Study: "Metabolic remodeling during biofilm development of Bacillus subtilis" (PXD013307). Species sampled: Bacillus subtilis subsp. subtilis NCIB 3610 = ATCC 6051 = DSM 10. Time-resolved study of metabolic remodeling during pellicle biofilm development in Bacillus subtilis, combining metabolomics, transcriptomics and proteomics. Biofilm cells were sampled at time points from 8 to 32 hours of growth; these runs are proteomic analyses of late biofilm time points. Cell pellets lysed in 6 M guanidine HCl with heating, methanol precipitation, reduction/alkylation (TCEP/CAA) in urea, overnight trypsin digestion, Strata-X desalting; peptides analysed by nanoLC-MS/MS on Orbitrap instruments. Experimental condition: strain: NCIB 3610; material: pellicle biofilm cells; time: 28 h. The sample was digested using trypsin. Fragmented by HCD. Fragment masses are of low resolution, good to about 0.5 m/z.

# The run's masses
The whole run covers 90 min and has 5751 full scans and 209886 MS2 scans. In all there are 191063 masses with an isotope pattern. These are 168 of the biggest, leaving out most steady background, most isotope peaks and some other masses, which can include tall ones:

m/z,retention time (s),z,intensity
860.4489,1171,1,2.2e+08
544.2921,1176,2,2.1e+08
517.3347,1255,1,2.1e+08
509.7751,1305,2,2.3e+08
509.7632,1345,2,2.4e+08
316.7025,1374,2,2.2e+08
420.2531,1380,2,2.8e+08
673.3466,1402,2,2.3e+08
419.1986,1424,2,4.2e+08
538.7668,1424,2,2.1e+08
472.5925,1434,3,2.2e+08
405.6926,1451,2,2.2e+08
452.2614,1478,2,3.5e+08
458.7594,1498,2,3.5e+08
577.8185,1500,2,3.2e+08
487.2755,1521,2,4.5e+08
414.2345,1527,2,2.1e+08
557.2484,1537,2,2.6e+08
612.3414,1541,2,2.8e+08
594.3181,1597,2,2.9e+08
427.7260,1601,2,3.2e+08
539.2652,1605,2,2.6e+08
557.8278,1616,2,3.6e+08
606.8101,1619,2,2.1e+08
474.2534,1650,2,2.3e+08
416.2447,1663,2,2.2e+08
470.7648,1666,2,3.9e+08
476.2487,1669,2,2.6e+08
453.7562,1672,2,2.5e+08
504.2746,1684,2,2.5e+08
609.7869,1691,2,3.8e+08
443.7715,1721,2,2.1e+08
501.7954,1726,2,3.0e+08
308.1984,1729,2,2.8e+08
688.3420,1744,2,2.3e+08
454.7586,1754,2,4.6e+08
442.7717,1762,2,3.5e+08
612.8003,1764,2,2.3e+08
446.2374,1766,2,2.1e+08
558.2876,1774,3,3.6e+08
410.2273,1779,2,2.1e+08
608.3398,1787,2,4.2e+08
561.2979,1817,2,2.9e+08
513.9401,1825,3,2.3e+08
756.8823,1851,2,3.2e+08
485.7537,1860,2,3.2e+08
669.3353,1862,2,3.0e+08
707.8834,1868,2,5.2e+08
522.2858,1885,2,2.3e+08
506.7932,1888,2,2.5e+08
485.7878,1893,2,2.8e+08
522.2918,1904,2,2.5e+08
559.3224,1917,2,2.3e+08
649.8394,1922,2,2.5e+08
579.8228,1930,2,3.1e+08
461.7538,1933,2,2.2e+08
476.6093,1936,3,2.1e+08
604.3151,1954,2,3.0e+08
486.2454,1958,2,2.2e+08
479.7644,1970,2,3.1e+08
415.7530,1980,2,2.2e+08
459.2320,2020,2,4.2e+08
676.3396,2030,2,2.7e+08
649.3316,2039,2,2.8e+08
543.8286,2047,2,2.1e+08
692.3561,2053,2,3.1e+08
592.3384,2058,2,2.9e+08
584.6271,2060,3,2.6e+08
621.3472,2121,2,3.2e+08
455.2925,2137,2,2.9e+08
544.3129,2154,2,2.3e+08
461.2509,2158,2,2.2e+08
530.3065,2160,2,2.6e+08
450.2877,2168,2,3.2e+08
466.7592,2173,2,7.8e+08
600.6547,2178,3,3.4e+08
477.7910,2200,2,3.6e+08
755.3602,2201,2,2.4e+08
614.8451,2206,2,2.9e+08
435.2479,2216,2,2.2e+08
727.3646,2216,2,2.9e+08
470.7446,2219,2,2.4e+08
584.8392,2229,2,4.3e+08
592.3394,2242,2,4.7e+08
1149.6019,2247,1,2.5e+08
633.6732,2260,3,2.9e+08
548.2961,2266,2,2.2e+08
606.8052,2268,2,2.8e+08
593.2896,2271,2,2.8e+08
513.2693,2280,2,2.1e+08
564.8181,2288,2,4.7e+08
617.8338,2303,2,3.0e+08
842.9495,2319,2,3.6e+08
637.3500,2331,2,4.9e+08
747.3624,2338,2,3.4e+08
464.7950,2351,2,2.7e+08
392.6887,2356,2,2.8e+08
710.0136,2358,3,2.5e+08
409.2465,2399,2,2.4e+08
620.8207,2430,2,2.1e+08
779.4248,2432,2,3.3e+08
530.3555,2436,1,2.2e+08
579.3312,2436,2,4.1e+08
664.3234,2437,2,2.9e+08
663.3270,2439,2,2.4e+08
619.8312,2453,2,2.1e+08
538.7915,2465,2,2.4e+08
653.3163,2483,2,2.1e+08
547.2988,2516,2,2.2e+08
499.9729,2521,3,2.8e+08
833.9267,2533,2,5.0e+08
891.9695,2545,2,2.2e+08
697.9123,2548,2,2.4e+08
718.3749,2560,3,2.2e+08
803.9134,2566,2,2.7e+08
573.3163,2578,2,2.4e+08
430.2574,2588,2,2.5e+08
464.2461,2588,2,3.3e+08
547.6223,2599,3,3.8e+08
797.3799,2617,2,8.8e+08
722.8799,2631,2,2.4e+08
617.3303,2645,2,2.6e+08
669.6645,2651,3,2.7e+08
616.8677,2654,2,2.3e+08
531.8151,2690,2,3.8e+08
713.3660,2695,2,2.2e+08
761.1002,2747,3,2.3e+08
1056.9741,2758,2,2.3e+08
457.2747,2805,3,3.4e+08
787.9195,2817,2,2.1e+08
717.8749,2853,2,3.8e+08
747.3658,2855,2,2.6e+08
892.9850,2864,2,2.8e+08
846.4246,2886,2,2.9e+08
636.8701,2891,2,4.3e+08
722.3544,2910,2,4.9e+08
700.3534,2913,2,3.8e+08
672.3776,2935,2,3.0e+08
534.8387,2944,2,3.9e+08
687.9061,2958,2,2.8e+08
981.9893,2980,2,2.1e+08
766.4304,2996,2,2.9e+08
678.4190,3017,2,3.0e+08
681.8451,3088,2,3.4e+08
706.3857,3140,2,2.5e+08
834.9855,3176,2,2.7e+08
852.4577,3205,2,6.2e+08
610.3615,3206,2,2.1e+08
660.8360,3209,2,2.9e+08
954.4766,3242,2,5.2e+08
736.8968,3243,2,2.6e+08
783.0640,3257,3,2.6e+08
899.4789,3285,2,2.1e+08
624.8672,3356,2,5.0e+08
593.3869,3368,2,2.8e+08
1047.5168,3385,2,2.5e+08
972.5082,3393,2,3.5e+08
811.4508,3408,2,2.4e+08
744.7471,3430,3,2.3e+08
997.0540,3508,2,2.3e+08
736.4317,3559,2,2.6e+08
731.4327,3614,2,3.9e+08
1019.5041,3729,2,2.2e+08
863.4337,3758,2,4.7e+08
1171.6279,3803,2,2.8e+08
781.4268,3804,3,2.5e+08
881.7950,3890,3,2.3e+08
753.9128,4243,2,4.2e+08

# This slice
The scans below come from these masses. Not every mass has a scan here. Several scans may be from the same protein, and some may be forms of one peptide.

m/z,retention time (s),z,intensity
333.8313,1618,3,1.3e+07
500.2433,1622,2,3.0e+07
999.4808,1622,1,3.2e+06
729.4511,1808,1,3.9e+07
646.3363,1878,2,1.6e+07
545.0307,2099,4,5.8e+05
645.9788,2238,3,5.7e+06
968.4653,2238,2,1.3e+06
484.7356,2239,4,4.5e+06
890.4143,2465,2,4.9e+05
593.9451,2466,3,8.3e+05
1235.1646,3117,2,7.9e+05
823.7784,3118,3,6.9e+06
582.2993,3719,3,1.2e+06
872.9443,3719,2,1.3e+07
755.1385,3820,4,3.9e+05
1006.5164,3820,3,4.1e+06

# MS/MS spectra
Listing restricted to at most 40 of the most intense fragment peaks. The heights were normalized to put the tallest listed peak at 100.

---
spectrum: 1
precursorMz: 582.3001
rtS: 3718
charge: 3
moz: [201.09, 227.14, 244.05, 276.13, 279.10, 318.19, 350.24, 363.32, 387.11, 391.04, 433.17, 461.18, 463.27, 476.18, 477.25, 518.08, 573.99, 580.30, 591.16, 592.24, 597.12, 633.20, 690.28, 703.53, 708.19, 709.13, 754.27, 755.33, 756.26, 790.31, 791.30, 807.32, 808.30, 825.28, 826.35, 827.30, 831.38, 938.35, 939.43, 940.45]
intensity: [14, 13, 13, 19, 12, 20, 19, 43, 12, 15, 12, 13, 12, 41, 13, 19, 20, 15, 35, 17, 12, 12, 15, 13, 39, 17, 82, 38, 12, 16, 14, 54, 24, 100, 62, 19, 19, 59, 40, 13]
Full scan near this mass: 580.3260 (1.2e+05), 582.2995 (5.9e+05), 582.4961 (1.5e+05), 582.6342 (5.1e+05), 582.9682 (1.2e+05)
Peak identities: 276.13 -> y2; 363.32 -> y3; 476.18 -> y4; 591.16 -> y5; 754.27 -> y6; 825.28 -> y7; 938.35 -> y8; 318.19 -> b3; 580.30 -> b5; 708.19 -> b6; 807.32 -> b7; 690.28 -> b6-H2O; 477.25 -> y4 M+1; 592.24 -> y5 M+1; 709.13 -> b6 M+1; 755.33 -> y6 M+1; 808.30 -> b7 M+1; 826.35 -> y7 M+1; 939.43 -> y8 M+1
Suggested sequence: FGLFDQVLAYDLSEK
Conf.: very strong
Source protein: Uncharacterized protein YqxJ (yqxJ, P24809)

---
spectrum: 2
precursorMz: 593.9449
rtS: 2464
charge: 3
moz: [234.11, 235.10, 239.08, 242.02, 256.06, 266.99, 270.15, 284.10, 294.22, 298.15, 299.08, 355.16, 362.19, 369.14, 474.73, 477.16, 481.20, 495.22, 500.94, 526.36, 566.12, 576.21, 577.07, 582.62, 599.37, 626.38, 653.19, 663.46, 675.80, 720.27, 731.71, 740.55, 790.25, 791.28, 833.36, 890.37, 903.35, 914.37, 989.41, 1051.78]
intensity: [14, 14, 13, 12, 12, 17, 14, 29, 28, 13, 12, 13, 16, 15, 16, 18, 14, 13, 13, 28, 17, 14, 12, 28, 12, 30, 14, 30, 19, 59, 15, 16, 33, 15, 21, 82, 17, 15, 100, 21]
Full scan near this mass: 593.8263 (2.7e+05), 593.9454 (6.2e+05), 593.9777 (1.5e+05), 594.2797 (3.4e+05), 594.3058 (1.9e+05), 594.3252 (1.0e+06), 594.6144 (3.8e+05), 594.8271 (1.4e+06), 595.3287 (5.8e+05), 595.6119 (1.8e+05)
Peak identities: 294.22 -> y2; 653.19 -> y5; 914.37 -> y7; 526.36 -> y8^2+; 626.38 -> y10^2+; 675.80 -> y11^2+; 740.55 -> y12^2+; 833.36 -> y14^2+; 284.10 -> b3-NH3
Suggested sequence: NGEEVSLHNFTEEFK
Conf.: very strong
Source protein: Uncharacterized protein YqxJ (yqxJ, P24809)

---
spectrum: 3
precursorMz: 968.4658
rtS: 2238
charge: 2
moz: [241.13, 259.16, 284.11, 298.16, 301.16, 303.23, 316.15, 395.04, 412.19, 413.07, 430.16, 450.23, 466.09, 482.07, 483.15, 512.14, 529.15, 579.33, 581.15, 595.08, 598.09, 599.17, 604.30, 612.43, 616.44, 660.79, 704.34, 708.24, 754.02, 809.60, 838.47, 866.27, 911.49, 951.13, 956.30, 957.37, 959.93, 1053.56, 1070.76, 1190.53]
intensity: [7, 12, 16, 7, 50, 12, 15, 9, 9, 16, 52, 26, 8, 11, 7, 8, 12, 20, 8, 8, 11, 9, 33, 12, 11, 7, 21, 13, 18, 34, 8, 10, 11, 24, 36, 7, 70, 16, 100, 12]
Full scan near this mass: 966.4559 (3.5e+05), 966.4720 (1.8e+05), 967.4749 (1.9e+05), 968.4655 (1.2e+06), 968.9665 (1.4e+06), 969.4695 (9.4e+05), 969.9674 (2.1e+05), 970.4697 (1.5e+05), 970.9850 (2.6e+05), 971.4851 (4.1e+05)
Against scan 2, the neutral mass is about 156.10 Da heavier. Shifted by that mass, divided by the ion's charge: that scan's y2 to 450.23 (y3 here), y5 to 809.60 (y6 here), y7 to 1070.76 (y8 here), y8^2+ to 604.30 (y9^2+ here), y10^2+ to 704.34 (y11^2+ here).
Peak identities: 303.23 -> y2; 450.23 -> y3; 579.33 -> y4; 708.24 -> y5; 809.60 -> y6; 956.30 -> y7; 1070.76 -> y8; 604.30 -> y9^2+; 660.79 -> y10^2+; 704.34 -> y11^2+; 754.02 -> y12^2+; 911.49 -> y15^2+; 301.16 -> b3; 430.16 -> b4; 529.15 -> b5; 616.44 -> b6; 866.27 -> b8; 1053.56 -> y8-NH3; 1190.53 -> y9-NH3; 284.11 -> b3-NH3; 412.19 -> b4-H2O; 413.07 -> b4-NH3; 512.14 -> b5-NH3; 598.09 -> b6-H2O; 838.47 -> a8; 959.93 -> precursor-H2O^2+; 957.37 -> y7 M+1
Suggested sequence: NGEEVSLHNFTEEFKR
Conf.: very strong
Source protein: Uncharacterized protein YqxJ (yqxJ, P24809)

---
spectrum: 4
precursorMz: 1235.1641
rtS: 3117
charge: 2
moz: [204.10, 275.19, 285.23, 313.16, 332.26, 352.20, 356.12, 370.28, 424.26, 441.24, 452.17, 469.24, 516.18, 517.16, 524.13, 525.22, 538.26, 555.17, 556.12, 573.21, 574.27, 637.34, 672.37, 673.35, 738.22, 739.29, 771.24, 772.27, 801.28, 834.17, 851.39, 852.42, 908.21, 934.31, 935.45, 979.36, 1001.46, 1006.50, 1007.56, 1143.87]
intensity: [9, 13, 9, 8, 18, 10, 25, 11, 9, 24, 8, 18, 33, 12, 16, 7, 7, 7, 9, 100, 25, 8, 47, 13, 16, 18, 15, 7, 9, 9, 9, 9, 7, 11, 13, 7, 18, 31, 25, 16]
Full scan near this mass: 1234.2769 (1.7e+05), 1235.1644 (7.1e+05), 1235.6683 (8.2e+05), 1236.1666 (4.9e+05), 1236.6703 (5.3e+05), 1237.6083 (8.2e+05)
Peak identities: 204.10 -> y2; 275.19 -> y3; 332.26 -> y4; 516.18 -> y6; 573.21 -> y7; 672.37 -> y8; 771.24 -> y9; 934.31 -> y10; 908.21 -> y18^2+; 356.12 -> b4; 469.24 -> b5; 1006.50 -> b10; 555.17 -> y7-H2O; 452.17 -> b5-NH3; 538.26 -> b6-H2O; 637.34 -> b7-H2O; 738.22 -> b8-H2O; 739.29 -> b8-NH3; 851.39 -> b9-H2O; 852.42 -> b9-NH3; 441.24 -> a5; 556.12 -> b6 or y7-NH3; 517.16 -> y6 M+1; 574.27 -> y7 M+1; 673.35 -> y8 M+1; 772.27 -> y9 M+1
Suggested sequence: ALNGISVTIHPGEFVYVVGPSGAGK
Conf.: very strong
Source protein: Cell division ATP-binding protein FtsE (ftsE, O34814)

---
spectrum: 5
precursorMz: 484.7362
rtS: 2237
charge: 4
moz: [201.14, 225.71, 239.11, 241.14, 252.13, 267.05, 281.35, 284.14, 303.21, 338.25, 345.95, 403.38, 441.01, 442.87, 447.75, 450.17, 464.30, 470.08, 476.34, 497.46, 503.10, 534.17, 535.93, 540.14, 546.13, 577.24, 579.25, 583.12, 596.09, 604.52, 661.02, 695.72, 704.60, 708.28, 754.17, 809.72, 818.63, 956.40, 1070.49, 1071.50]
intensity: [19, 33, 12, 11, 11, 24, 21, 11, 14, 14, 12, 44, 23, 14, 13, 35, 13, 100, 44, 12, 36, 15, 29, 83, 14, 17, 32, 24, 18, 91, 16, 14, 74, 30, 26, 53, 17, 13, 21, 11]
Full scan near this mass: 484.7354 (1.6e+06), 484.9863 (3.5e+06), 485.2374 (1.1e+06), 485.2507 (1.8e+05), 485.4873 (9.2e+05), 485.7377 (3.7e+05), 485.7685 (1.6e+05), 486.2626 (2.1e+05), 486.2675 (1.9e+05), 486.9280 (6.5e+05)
Same neutral mass as scan 3, in a different charge state and at about the same time. Recurring here: scan 3's y4, y5, y7, y8, y9^2+, y10^2+, y11^2+ and y12^2+.
Peak identities: 303.21 -> y2; 450.17 -> y3; 225.71 -> y3^2+; 579.25 -> y4; 708.28 -> y5; 956.40 -> y7; 1070.49 -> y8; 535.93 -> y8^2+; 604.52 -> y9^2+; 403.38 -> y9^3+; 661.02 -> y10^2+; 441.01 -> y10^3+; 704.60 -> y11^2+; 470.08 -> y11^3+; 754.17 -> y12^2+; 503.10 -> y12^3+; 818.63 -> y13^2+; 546.13 -> y13^3+; 1071.50 -> y8 M+1
Suggested sequence: NGEEVSLHNFTEEFKR
Conf.: very strong
Source protein: Uncharacterized protein YqxJ (yqxJ, P24809)

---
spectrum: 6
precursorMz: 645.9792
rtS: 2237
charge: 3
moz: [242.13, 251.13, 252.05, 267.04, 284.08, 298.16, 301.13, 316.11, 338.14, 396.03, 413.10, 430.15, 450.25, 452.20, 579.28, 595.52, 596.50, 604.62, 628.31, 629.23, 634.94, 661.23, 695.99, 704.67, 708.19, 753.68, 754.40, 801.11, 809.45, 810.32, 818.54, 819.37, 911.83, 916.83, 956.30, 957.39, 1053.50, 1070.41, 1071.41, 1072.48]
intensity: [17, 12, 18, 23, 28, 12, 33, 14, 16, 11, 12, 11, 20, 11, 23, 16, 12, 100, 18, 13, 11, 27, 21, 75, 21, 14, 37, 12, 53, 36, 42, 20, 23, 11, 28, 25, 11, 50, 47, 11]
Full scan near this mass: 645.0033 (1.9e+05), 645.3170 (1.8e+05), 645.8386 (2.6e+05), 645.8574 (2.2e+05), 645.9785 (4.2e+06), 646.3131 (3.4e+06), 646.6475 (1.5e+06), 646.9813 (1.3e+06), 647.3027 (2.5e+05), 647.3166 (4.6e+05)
Same neutral mass as scan 5, at another charge and at about the same time. The peaks in common include scan 5's y5, y7, y8, y9^2+, y10^2+, y11^2+, y12^2+ and y13^2+.
Peak identities: 450.25 -> y3; 579.28 -> y4; 708.19 -> y5; 809.45 -> y6; 956.30 -> y7; 1070.41 -> y8; 604.62 -> y9^2+; 661.23 -> y10^2+; 704.67 -> y11^2+; 753.68 -> y12^2+; 818.54 -> y13^2+; 911.83 -> y15^2+; 301.13 -> b3; 430.15 -> b4; 1053.50 -> y8-NH3; 284.08 -> b3-NH3; 413.10 -> b4-NH3
Suggested sequence: NGEEVSLHNFTEEFKR
Conf.: very strong
Source protein: Uncharacterized protein YqxJ (yqxJ, P24809)

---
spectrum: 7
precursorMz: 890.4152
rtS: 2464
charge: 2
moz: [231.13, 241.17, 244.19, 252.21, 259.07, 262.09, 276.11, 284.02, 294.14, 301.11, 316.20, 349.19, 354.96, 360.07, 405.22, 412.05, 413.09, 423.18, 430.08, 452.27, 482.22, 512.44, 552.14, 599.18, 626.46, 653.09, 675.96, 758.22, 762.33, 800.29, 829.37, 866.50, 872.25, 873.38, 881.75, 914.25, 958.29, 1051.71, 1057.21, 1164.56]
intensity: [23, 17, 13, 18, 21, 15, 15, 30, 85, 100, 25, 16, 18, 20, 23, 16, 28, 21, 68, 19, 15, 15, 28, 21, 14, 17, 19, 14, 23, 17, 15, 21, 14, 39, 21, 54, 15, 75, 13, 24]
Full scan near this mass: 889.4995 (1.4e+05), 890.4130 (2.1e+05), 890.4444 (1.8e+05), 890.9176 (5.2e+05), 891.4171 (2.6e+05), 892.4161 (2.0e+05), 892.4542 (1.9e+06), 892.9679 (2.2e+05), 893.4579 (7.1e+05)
The same neutral mass as scan 2, in a different charge state and at about the same time. Recurring here: that scan's y2, y7, y10^2+ and y11^2+.
Peak identities: 294.14 -> y2; 423.18 -> y3; 552.14 -> y4; 800.29 -> y6; 914.25 -> y7; 1164.56 -> y9; 626.46 -> y10^2+; 675.96 -> y11^2+; 301.11 -> b3; 430.08 -> b4; 866.50 -> b8; 276.11 -> y2-H2O; 405.22 -> y3-H2O; 284.02 -> b3-NH3; 412.05 -> b4-H2O; 413.09 -> b4-NH3; 599.18 -> b6-NH3
Suggested sequence: NGEEVSLHNFTEEFK
Conf.: very strong
Source protein: Uncharacterized protein YqxJ (yqxJ, P24809)

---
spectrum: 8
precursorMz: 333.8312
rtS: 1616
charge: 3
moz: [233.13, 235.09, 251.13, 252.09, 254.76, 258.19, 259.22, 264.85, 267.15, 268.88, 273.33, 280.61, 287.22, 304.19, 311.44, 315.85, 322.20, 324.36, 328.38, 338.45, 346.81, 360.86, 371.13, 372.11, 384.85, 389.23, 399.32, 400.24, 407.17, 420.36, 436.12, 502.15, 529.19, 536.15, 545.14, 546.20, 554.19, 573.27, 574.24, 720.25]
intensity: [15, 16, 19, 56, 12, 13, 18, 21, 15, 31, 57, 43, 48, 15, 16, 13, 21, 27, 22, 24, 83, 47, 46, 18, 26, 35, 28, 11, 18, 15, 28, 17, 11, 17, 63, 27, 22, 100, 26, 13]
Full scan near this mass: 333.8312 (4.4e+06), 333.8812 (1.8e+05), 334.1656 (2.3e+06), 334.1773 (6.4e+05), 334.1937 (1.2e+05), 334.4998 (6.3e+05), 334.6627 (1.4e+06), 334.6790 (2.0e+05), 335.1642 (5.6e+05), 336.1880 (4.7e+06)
Peak identities: 322.20 -> b3; 436.12 -> b4; 573.27 -> b5; 287.22 -> b5^2+; 720.25 -> b6; 360.86 -> b6^2+; 304.19 -> b3-H2O; 574.24 -> b5 M+1
Suggested sequence: ALHNHFFN
Conf.: moderate
Source protein: Uncharacterized protein YqxJ (yqxJ, P24809), if the peptide is right

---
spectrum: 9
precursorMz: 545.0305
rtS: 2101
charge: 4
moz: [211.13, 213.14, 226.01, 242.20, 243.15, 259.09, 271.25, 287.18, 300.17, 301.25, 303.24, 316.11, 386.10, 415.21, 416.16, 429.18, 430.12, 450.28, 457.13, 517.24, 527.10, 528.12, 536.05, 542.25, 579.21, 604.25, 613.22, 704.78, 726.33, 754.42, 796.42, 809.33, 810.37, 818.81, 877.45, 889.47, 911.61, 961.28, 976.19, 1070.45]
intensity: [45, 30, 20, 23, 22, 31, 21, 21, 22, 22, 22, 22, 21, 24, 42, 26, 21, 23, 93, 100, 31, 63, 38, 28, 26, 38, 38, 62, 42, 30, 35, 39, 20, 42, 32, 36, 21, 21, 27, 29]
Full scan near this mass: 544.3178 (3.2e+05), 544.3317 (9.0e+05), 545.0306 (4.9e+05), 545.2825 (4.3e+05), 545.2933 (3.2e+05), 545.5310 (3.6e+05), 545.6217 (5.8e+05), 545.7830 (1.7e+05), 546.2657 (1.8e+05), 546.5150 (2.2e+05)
Against scan 3, the neutral mass is about 241.18 Da heavier. Recurring here: scan 3's y2, y3, y4, y6, y8, y9^2+, y11^2+ and y15^2+. Shifted by that mass: that scan's b3 to 542.25 (b5 here).
Peak identities: 303.24 -> y2; 450.28 -> y3; 579.21 -> y4; 809.33 -> y6; 1070.45 -> y8; 536.05 -> y8^2+; 604.25 -> y9^2+; 704.78 -> y11^2+; 818.81 -> y13^2+; 911.61 -> y15^2+; 242.20 -> b2; 542.25 -> b5; 386.10 -> b7^2+; 429.18 -> b8^2+; 457.13 -> b12^3+; 726.33 -> b13-H2O^2+; 810.37 -> y6 M+1
Suggested sequence: IKNGEEVSLHNFTEEFKR
Conf.: very strong
Source protein: Uncharacterized protein YqxJ (yqxJ, P24809)

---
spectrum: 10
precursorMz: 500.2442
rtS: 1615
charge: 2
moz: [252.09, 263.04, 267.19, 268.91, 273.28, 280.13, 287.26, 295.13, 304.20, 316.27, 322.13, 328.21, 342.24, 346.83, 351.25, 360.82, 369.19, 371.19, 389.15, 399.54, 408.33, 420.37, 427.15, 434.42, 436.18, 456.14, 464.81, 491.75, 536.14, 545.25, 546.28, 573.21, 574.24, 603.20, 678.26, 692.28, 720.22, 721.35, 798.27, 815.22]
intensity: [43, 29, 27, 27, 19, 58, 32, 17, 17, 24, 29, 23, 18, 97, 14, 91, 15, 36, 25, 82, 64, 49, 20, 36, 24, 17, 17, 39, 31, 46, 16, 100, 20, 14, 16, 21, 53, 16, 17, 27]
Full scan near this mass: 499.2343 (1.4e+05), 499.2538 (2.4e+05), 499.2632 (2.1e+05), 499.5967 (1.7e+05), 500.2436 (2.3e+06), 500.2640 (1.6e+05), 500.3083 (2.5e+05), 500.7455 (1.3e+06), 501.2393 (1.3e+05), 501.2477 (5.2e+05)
Peak identities: 280.13 -> y2; 427.15 -> y3; 678.26 -> y5; 815.22 -> y6; 408.33 -> y6^2+; 464.81 -> y7^2+; 322.13 -> b3; 436.18 -> b4; 573.21 -> b5; 287.26 -> b5^2+; 720.22 -> b6; 360.82 -> b6^2+; 263.04 -> y2-NH3; 798.27 -> y6-NH3; 304.20 -> b3-H2O; 692.28 -> a6; 574.24 -> b5 M+1; 721.35 -> b6 M+1
Suggested sequence: ALHNHFFN
Conf.: very strong
Source protein: Uncharacterized protein YqxJ (yqxJ, P24809)

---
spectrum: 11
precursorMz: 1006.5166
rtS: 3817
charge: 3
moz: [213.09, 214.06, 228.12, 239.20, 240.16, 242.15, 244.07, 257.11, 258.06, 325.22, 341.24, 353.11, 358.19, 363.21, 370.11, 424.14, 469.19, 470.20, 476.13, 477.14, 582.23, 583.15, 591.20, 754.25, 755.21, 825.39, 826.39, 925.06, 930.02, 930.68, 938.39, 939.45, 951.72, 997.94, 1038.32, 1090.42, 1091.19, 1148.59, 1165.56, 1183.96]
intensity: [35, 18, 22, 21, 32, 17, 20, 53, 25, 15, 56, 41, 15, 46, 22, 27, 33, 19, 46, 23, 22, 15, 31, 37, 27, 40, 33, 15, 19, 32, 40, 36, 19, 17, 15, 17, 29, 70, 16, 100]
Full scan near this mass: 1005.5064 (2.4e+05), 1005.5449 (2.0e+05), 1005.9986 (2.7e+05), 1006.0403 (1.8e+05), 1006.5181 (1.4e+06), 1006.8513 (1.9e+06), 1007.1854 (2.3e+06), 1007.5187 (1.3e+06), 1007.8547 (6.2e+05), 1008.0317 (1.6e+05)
Compared with scan 1, the neutral mass is about 1272.65 Da heavier. Shared peaks include that scan's y3, y4, y5, y6, y7 and y8.
Peak identities: 363.21 -> y3; 476.13 -> y4; 591.20 -> y5; 754.25 -> y6; 825.39 -> y7; 938.39 -> y8; 1165.56 -> y10; 1090.42 -> y18^2+; 213.09 -> b2; 341.24 -> b3; 469.19 -> b4; 582.23 -> b5
Suggested sequence: LVQQLAADYDRFGLFDQVLAYDLSEK
Conf.: strong
Source protein: Uncharacterized protein YqxJ (yqxJ, P24809)

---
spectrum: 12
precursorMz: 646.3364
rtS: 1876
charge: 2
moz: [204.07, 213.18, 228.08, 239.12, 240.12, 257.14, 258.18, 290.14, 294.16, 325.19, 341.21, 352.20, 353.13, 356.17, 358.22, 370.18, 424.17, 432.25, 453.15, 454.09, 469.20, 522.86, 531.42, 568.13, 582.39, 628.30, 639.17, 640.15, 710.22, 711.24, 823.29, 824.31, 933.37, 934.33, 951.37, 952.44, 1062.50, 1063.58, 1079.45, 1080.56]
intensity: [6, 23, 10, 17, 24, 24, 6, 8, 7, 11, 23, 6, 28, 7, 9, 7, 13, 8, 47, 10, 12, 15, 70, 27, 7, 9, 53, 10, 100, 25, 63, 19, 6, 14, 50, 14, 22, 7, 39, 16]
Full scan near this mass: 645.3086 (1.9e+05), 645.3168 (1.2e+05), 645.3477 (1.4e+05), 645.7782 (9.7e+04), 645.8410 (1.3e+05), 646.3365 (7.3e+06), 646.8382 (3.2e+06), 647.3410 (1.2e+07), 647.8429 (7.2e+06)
Against scan 11, this peptide measures about 1725.87 Da lighter. Recurring here: that scan's b2, b3, b4 and b5.
Peak identities: 290.14 -> y2; 453.15 -> y3; 568.13 -> y4; 639.17 -> y5; 710.22 -> y6; 823.29 -> y7; 951.37 -> y8; 1079.45 -> y9; 213.18 -> b2; 341.21 -> b3; 469.20 -> b4; 582.39 -> b5; 933.37 -> y8-H2O; 934.33 -> y8-NH3; 1062.50 -> y9-NH3; 531.42 -> y9-H2O^2+; 454.09 -> y3 M+1; 640.15 -> y5 M+1; 711.24 -> y6 M+1; 824.31 -> y7 M+1; 952.44 -> y8 M+1; 1063.58 -> y9-NH3 M+1; 1080.56 -> y9 M+1
Suggested sequence: LVQQLAADYDR
Conf.: very strong
Source protein: Uncharacterized protein YqxJ (yqxJ, P24809)

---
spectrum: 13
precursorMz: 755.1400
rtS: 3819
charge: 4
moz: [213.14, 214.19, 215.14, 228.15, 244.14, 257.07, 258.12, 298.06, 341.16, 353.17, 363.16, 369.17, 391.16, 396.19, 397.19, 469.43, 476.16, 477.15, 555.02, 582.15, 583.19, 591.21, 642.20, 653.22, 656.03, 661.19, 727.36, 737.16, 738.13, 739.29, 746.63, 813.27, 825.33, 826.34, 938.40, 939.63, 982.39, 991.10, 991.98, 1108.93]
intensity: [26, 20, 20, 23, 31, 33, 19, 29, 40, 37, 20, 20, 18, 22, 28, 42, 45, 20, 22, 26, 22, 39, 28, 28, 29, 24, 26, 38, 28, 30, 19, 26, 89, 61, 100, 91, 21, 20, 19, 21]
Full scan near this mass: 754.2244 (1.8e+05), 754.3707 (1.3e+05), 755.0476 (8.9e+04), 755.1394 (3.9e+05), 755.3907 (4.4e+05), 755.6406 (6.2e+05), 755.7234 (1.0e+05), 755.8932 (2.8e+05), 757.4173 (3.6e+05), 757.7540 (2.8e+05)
Same neutral mass as scan 11, at another charge and at about the same time. The peaks in common include that scan's b2, b3, b5, y3, y4, y5, y7 and y8.
Peak identities: 363.16 -> y3; 476.16 -> y4; 591.21 -> y5; 825.33 -> y7; 938.40 -> y8; 213.14 -> b2; 341.16 -> b3; 582.15 -> b5; 653.22 -> b6; 739.29 -> b13^2+; 991.10 -> b17^2+; 982.39 -> b17-NH3^2+ or b17-H2O^2+; 477.15 -> y4 M+1; 826.34 -> y7 M+1
Suggested sequence: LVQQLAADYDRFGLFDQVLAYDLSEK
Conf.: very strong
Source protein: Uncharacterized protein YqxJ (yqxJ, P24809)

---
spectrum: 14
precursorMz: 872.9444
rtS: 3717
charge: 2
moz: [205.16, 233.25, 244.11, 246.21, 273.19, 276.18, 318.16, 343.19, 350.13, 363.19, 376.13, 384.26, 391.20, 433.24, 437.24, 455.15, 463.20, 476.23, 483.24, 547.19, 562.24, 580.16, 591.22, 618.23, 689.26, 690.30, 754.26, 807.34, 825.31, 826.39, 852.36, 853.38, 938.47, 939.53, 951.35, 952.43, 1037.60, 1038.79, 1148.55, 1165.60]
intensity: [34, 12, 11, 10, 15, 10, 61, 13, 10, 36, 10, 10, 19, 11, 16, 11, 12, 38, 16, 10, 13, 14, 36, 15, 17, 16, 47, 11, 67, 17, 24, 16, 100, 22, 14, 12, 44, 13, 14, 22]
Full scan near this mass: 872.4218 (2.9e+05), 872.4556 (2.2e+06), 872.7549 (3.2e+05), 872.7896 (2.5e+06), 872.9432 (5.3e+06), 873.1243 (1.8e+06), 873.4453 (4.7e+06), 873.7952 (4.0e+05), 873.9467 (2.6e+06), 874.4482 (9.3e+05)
Same neutral mass as scan 1, in a different charge state and at about the same time. Recurring here: that scan's b7, y2, y3, y4, y5, y6, y7 and y8.
Peak identities: 276.18 -> y2; 363.19 -> y3; 476.23 -> y4; 591.22 -> y5; 754.26 -> y6; 825.31 -> y7; 938.47 -> y8; 1037.60 -> y9; 1165.60 -> y10; 205.16 -> b2; 318.16 -> b3; 580.16 -> b5; 807.34 -> b7; 1148.55 -> y10-NH3; 562.24 -> b5-H2O; 437.24 -> a4; 826.39 -> y7 M+1; 939.53 -> y8 M+1; 1038.79 -> y9 M+1
Suggested sequence: FGLFDQVLAYDLSEK
Conf.: very strong
Source protein: Uncharacterized protein YqxJ (yqxJ, P24809)

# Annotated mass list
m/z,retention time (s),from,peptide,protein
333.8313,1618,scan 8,ALHNHFFN (uncertain),"yqxJ, if the peptide is right"
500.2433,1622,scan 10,ALHNHFFN,yqxJ
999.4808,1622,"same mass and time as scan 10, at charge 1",ALHNHFFN,yqxJ
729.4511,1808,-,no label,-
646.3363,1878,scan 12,LVQQLAADYDR,yqxJ
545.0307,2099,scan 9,IKNGEEVSLHNFTEEFKR,yqxJ
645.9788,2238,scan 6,NGEEVSLHNFTEEFKR,yqxJ
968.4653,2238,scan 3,NGEEVSLHNFTEEFKR,yqxJ
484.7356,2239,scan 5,NGEEVSLHNFTEEFKR,yqxJ
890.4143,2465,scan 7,NGEEVSLHNFTEEFK,yqxJ
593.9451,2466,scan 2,NGEEVSLHNFTEEFK,yqxJ
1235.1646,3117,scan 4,ALNGISVTIHPGEFVYVVGPSGAGK,ftsE
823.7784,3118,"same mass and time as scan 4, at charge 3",ALNGISVTIHPGEFVYVVGPSGAGK,ftsE
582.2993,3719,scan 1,FGLFDQVLAYDLSEK,yqxJ
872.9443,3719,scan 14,FGLFDQVLAYDLSEK,yqxJ
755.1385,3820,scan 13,LVQQLAADYDRFGLFDQVLAYDLSEK,yqxJ
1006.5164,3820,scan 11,LVQQLAADYDRFGLFDQVLAYDLSEK,yqxJ

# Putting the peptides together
- Scans 1, 2, 3, 5, 6, 7, 9, 10, 11, 12, 13 and 14: 7 peptides of Uncharacterized protein YqxJ (yqxJ, P24809). These scans cover residues 24-49, 65-82 and 113-120 of its 120 residues. Scan 8 may belong here too.